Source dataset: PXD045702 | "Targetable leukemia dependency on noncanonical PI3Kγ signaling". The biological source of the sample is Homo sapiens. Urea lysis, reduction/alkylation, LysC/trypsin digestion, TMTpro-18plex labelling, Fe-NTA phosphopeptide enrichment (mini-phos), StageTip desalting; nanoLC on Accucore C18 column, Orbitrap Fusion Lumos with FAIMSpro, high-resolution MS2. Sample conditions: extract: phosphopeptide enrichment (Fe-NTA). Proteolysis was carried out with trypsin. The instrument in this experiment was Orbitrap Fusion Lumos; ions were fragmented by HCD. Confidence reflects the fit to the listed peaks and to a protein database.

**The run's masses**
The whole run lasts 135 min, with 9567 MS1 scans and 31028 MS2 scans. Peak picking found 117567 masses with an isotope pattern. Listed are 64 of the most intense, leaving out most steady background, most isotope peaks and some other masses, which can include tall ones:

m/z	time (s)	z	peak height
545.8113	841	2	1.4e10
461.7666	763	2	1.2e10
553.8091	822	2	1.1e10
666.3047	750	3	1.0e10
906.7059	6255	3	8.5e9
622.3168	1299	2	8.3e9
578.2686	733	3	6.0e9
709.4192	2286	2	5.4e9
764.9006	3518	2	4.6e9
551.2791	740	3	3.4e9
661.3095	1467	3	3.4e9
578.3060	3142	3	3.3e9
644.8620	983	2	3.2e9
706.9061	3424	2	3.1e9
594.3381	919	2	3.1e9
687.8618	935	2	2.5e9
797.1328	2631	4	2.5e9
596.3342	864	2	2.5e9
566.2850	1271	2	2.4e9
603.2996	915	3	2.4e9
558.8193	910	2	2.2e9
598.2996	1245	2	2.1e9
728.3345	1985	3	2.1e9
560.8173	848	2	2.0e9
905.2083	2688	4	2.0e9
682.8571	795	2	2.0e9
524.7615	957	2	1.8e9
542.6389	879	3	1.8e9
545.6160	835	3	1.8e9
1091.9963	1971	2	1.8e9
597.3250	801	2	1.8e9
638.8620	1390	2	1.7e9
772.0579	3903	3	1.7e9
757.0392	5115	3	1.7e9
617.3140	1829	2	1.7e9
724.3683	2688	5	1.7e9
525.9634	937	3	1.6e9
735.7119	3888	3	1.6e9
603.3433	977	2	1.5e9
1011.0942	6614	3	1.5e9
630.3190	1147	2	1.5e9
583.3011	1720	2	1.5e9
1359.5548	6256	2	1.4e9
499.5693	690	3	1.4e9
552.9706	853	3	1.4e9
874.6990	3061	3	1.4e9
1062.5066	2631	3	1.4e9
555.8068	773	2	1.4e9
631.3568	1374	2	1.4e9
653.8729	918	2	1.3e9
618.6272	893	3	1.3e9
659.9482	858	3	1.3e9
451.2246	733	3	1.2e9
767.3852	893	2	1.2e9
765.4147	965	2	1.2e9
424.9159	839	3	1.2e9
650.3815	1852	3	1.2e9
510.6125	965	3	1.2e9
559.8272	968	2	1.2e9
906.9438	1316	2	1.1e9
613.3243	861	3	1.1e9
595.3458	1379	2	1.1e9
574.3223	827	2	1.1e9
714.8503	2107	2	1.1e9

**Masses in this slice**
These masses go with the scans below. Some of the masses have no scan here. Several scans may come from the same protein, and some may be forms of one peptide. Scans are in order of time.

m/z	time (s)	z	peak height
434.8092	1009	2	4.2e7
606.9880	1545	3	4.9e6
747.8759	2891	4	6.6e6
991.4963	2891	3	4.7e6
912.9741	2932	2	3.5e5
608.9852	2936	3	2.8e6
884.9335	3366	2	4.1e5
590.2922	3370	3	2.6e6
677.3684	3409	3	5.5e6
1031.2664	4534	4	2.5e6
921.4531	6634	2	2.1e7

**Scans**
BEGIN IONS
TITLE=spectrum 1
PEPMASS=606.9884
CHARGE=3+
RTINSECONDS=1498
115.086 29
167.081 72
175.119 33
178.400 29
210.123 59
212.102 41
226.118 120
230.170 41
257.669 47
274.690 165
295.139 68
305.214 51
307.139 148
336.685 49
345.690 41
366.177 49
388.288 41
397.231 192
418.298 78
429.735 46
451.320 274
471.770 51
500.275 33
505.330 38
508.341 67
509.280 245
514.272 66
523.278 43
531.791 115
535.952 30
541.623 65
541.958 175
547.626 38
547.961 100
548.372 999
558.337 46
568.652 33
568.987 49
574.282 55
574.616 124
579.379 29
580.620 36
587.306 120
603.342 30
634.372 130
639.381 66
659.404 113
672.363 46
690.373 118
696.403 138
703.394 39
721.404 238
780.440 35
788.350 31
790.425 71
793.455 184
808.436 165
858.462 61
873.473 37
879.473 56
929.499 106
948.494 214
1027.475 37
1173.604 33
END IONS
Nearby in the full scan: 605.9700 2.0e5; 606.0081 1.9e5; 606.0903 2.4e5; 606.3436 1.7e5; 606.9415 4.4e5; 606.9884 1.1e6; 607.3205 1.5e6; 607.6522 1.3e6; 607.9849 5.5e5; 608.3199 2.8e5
Peaks accounted for: 226.118 [int(PQ)], 274.690 [y2(2+)], 305.214 [whole tag], 418.298 [b1], 451.320 [y1], 505.330 [b2], 548.372 [y2], 634.372 [b3], 659.404 [y3-17], 703.394 [b4-18], 721.404 [b4], 780.440 [a5], 790.425 [b5-18], 808.436 [b5], 879.473 [b6], 948.494 [b7-98], 1173.604 [b9-98]
Hits:
1) (tmtpro)-LSESSAS(ph)PQPK(tmtpro) [0.99]
Source protein: MSL complex subunit 3 (MSL3, Q8N5Y2)

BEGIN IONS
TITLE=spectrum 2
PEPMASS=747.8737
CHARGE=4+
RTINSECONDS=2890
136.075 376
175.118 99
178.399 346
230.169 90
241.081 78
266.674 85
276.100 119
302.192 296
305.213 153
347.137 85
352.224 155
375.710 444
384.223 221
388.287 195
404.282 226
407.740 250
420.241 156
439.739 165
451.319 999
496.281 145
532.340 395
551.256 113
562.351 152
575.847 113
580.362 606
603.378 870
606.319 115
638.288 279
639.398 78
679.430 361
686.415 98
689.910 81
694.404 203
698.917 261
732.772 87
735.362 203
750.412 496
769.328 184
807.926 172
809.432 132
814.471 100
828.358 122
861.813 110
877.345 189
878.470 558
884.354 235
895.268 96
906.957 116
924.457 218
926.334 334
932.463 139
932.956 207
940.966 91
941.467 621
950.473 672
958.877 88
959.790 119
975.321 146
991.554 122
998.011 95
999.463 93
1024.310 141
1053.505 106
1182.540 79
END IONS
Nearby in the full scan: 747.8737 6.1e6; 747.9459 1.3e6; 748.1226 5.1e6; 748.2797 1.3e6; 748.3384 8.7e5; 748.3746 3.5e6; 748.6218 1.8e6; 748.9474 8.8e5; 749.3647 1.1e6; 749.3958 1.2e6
Peaks accounted for: 276.100 [int(M(ox)Q)], 305.213 [whole tag], 347.137 [int(QAM(ox))], 404.282 [b1], 451.319 [y1], 532.340 [b2], 562.351 [y2-18], 580.362 [y2], 603.378 [b3], 686.415 [b4-64], 694.404 [y3], 750.412 [b4], 807.926 [y8(2+)], 809.432 [y4], 814.471 [b5-64], 878.470 [b5], 906.957 [y10-98(2+)], 924.457 [y5], 950.473 [y11-98(2+)], 991.554 [b6], 999.463 [y11(2+)], 1053.505 [y6], 1182.540 [y7]
Hits:
1) (tmtpro)-VQAM(ox)QISS(ph)EK(tmtpro)EEDDNEK(tmtpro) [0.95]
Source protein: Protein CDV3 homolog (CDV3, Q9UKY7)

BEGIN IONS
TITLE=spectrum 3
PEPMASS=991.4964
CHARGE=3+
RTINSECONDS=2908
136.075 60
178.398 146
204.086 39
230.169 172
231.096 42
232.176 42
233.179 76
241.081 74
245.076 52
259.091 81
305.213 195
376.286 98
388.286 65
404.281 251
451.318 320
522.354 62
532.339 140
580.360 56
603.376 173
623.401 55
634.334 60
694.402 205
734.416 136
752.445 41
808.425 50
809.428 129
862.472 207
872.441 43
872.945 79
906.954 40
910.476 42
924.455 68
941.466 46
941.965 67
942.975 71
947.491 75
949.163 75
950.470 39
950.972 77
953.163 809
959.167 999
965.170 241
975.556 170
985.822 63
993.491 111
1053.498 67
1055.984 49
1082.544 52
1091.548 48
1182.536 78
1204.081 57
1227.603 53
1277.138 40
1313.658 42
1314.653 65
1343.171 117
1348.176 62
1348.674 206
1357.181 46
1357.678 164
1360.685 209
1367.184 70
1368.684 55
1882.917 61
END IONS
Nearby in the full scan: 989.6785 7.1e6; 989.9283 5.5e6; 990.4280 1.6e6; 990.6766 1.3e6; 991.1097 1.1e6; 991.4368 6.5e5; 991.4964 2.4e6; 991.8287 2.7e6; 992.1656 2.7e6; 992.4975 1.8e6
Compared with scan 2, the neutral mass is about 16.00 Da lighter. The peaks in common include that scan's b3, y1, y2, y3, y4, y5, y6 and y7. Shifted by that mass: that scan's b4 to 734.416, b5 to 862.472, b6 to 975.556.
Peaks accounted for: 305.213 [whole tag], 376.286 [a1], 404.281 [b1], 451.318 [y1], 532.339 [b2], 580.360 [y2], 603.376 [b3], 694.402 [y3], 734.416 [b4], 809.428 [y4], 862.472 [b5], 872.441 [y9(2+)], 872.945 [y9(2+)+i], 906.954 [y10-98(2+)], 924.455 [y5], 950.470 [y11-98(2+)], 950.972 [y11-98(2+)+i], 975.556 [b6], 985.822 [prec-17(3+)], 1053.498 [y6], 1182.536 [y7]
Hits:
1) (tmtpro)-VQAMQISS(ph)EK(tmtpro)EEDDNEK(tmtpro) [0.80]
2) (tmtpro)-VQAMQIS(ph)SEK(tmtpro)EEDDNEK(tmtpro) [0.20]
Source protein: Protein CDV3 homolog (CDV3, Q9UKY7)

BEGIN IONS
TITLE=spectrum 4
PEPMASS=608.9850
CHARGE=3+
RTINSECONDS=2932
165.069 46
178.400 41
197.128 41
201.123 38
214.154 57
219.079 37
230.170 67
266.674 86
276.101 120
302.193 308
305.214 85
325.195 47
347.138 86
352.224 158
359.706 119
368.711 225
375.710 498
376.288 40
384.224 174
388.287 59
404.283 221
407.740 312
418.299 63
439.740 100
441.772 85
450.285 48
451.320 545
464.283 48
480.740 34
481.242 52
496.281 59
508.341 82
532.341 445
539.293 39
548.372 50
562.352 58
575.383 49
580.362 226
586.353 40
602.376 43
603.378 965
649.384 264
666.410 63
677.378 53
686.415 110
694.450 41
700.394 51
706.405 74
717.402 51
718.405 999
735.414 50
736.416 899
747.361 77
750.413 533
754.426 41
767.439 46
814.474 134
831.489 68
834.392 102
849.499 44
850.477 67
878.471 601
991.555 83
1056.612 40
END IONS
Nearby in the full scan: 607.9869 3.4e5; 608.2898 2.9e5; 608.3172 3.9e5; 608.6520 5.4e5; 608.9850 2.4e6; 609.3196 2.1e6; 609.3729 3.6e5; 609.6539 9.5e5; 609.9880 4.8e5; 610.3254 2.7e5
Relative to scan 2, this peptide measures about 1163.53 Da lighter. The peaks in common include scan 2's b1, b2, b3, b4, b5, b6, y1 and y2.
Peaks accounted for: 201.123 [int(IS)], 219.079 [int(AM(ox))], 276.101 [int(M(ox)Q)], 305.214 [whole tag], 325.195 [y3-98(2+)], 347.138 [int(QAM(ox))], 368.711 [y4-98(2+)], 376.288 [a1], 404.283 [b1], 451.320 [y1], 532.341 [b2], 562.352 [y2-18], 575.383 [a3], 580.362 [y2], 586.353 [b3-17], 603.378 [b3], 649.384 [y3-98], 686.415 [b4-64], 736.416 [y4-98], 747.361 [y3], 750.413 [b4], 814.474 [b5-64], 834.392 [y4], 849.499 [y5-98], 850.477 [a5], 878.471 [b5], 991.555 [b6]
Hits:
1) (tmtpro)-VQAM(ox)QISS(ph)EK(tmtpro) [0.99]
Source protein: Protein CDV3 homolog (CDV3, Q9UKY7)

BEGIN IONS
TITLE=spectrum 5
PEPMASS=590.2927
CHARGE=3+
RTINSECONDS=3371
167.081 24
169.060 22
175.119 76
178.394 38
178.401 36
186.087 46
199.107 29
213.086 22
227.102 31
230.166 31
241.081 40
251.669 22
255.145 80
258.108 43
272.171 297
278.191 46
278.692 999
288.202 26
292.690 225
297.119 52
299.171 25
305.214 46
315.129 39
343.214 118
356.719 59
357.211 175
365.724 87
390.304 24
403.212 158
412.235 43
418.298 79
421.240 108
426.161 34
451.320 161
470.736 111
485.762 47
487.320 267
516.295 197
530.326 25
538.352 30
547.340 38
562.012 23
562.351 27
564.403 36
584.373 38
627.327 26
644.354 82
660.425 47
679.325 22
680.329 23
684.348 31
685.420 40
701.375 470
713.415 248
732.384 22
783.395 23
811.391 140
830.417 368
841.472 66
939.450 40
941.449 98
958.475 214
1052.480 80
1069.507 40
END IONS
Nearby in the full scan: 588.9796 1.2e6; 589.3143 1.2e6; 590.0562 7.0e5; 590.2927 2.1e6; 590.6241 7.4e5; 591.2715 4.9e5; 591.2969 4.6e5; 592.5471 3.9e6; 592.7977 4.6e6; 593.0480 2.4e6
Peaks accounted for: 175.119 [y1], 186.087 [int(GQ)], 199.107 [int(PE-28)], 227.102 [int(PE)], 255.145 [y2-17], 258.108 [int(EQ)], 272.171 [y2], 297.119 [int(QEG-18)], 299.171 [int(GQL)], 305.214 [whole tag], 315.129 [int(QEG)], 390.304 [a1], 403.212 [y3], 418.298 [b1], 470.736 [y8-18(2+)], 487.320 [b2-98], 516.295 [y4], 584.373 [b3-98], 627.327 [y5-17], 644.354 [y5], 684.348 [y6-17], 701.375 [y6], 713.415 [b4-98], 783.395 [a4], 811.391 [b4], 830.417 [y7], 841.472 [b5-98], 939.450 [b5], 941.449 [y8-17], 958.475 [y8], 1069.507 [y9-18]
Hits:
1) (tmtpro)-LS(ph)PEQEGQLMPR [0.99]
Source protein: Integrator complex subunit 1 (INTS1, Q8N201)

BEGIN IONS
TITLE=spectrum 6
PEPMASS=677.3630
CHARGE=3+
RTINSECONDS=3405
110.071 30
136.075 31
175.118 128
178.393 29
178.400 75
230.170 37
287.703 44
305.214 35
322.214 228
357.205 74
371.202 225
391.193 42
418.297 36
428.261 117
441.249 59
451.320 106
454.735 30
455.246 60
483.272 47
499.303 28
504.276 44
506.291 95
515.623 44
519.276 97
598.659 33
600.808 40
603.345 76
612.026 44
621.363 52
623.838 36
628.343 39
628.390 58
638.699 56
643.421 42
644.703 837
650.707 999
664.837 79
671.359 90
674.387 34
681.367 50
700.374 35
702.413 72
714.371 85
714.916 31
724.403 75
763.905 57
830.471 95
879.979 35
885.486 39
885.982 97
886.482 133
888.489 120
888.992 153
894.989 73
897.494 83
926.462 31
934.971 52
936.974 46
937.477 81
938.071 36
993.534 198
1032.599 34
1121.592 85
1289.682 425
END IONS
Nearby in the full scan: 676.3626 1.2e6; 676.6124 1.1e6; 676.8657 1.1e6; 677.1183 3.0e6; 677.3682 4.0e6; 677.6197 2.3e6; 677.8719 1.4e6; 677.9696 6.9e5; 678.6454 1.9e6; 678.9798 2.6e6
Peaks accounted for: 136.075 [Y immonium], 175.118 [y1], 287.703 [b2(2+)], 305.214 [whole tag], 322.214 [b3-98(2+)], 371.202 [b3(2+)], 391.193 [y3], 418.297 [b1], 455.246 [b5(2+)], 504.276 [y4], 519.276 [b6(2+)], 600.808 [b7(2+)], 603.345 [y5], 643.421 [b3-98], 644.703 [prec-98(3+)], 664.837 [b8(2+)], 671.359 [prec-18(3+)], 702.413 [y6], 714.371 [b9(2+)], 714.916 [b10-98(2+)], 763.905 [b10(2+)], 830.471 [y7], 993.534 [y8], 1121.592 [y9], 1289.682 [y11]
Hits:
1) (tmtpro)-LRS(ph)PAQYQVVLSER [0.99]
Source protein: Nicotinate phosphoribosyltransferase (NAPRT, Q6XQN6)

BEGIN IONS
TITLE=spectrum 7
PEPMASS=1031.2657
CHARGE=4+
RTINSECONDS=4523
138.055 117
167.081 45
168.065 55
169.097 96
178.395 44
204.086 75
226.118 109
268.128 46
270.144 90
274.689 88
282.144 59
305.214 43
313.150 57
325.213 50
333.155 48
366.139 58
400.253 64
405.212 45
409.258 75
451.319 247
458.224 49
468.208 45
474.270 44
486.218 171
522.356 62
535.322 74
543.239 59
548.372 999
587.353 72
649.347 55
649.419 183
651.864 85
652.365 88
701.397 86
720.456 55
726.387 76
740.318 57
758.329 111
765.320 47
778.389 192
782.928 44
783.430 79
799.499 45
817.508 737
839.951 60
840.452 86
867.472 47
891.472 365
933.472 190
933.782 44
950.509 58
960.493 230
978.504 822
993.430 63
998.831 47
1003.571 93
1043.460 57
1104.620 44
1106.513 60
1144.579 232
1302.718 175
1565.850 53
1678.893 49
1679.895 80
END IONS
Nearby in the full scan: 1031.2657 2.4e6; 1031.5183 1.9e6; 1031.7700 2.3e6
Peaks accounted for: 169.097 [int(PA)], 226.118 [int(PQ)], 270.144 [int(PAT)], 274.689 [y2(2+)], 305.214 [whole tag], 313.150 [int(PQS)], 325.213 [y3(2+)], 400.253 [y5-18(2+)], 409.258 [y5(2+)], 451.319 [y1], 486.218 [int(PTTGE)], 535.322 [int(PPLLN)], 543.239 [int(PQSTE)], 548.372 [y2], 649.347 [b3], 649.419 [y3], 651.864 [y10(2+)], 652.365 [y10(2+)+i], 720.456 [y4], 778.389 [b4], 799.499 [y5-18], 817.508 [y5], 891.472 [b5], 950.509 [a6], 960.493 [b6-18], 978.504 [b6], 1003.571 [y7], 1104.620 [y8], 1144.579 [b8-98], 1302.718 [y10], 1678.893 [b13-98], 1679.895 [b13-98+i]
Hits:
1) (tmtpro)-SQEELSPS(ph)PPLLNPSTPQSTESQPTTGEPATPK(tmtpro) selected as M+1 [0.80]
2) none of these [0.20]
Source protein: MSL complex subunit 3 (MSL3, Q8N5Y2), if the peptide is right

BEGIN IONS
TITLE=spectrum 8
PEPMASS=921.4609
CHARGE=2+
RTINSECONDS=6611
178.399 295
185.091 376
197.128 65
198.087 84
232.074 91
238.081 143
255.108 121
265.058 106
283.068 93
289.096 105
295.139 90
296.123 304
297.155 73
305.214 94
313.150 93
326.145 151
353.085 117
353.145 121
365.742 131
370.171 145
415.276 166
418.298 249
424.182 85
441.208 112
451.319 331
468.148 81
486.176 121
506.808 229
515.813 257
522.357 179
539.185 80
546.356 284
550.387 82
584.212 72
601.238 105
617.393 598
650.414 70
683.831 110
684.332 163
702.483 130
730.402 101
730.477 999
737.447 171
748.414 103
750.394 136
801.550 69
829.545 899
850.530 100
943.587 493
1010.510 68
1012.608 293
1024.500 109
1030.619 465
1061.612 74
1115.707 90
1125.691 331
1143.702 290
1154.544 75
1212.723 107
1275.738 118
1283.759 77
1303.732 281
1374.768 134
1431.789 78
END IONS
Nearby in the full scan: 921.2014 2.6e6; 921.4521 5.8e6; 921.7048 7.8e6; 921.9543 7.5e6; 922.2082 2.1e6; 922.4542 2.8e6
Peaks accounted for: 185.091 [y2-98], 232.074 [int(C(cam)A)], 265.058 [y2-18], 283.068 [y2], 289.096 [int(C(cam)AG)], 305.214 [whole tag], 313.150 [y3-98], 353.085 [int(GQS(ph))], 370.171 [y4-98], 418.298 [b1], 441.208 [y5-98], 468.148 [y4], 539.185 [y5], 546.356 [b2], 601.238 [y6-98], 617.393 [b3], 702.483 [a4], 730.477 [b4], 801.550 [a5], 829.545 [b5], 943.587 [b6], 1012.608 [b7-18], 1030.619 [b7], 1115.707 [a8], 1125.691 [b8-18], 1143.702 [b8], 1275.738 [a9], 1303.732 [b9], 1374.768 [b10], 1431.789 [b11]
Hits:
1) (tmtpro)-LQALVNSLC(cam)AGQS(ph)P [0.99]
Source protein: Nicotinate phosphoribosyltransferase (NAPRT, Q6XQN6)

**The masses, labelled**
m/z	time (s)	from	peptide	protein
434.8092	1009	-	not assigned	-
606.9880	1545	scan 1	(tmtpro)-LSESSAS(ph)PQPK(tmtpro)	MSL3
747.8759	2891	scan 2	(tmtpro)-VQAM(ox)QISS(ph)EK(tmtpro)EEDDNEK(tmtpro)	CDV3
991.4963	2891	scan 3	(tmtpro)-VQAMQISS(ph)EK(tmtpro)EEDDNEK(tmtpro) (site uncertain)	CDV3
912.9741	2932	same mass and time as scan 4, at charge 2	(tmtpro)-VQAM(ox)QISS(ph)EK(tmtpro)	CDV3
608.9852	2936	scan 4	(tmtpro)-VQAM(ox)QISS(ph)EK(tmtpro)	CDV3
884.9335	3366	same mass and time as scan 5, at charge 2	(tmtpro)-LS(ph)PEQEGQLMPR	INTS1
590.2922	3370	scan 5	(tmtpro)-LS(ph)PEQEGQLMPR	INTS1
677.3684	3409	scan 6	(tmtpro)-LRS(ph)PAQYQVVLSER	NAPRT
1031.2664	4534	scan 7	(tmtpro)-SQEELSPS(ph)PPLLNPSTPQSTESQPTTGEPATPK(tmtpro) selected as M+1 (uncertain)	MSL3, if the peptide is right
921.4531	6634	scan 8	(tmtpro)-LQALVNSLC(cam)AGQS(ph)P	NAPRT

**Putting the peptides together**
- Scans 2, 3 and 4: 2 peptides of Protein CDV3 homolog (CDV3, Q9UKY7). These scans cover residues 100-116 of its 258 residues.
- Scans 6 and 8: 2 peptides of Nicotinate phosphoribosyltransferase (NAPRT, Q6XQN6). These scans cover residues 511-538 of its 538 residues.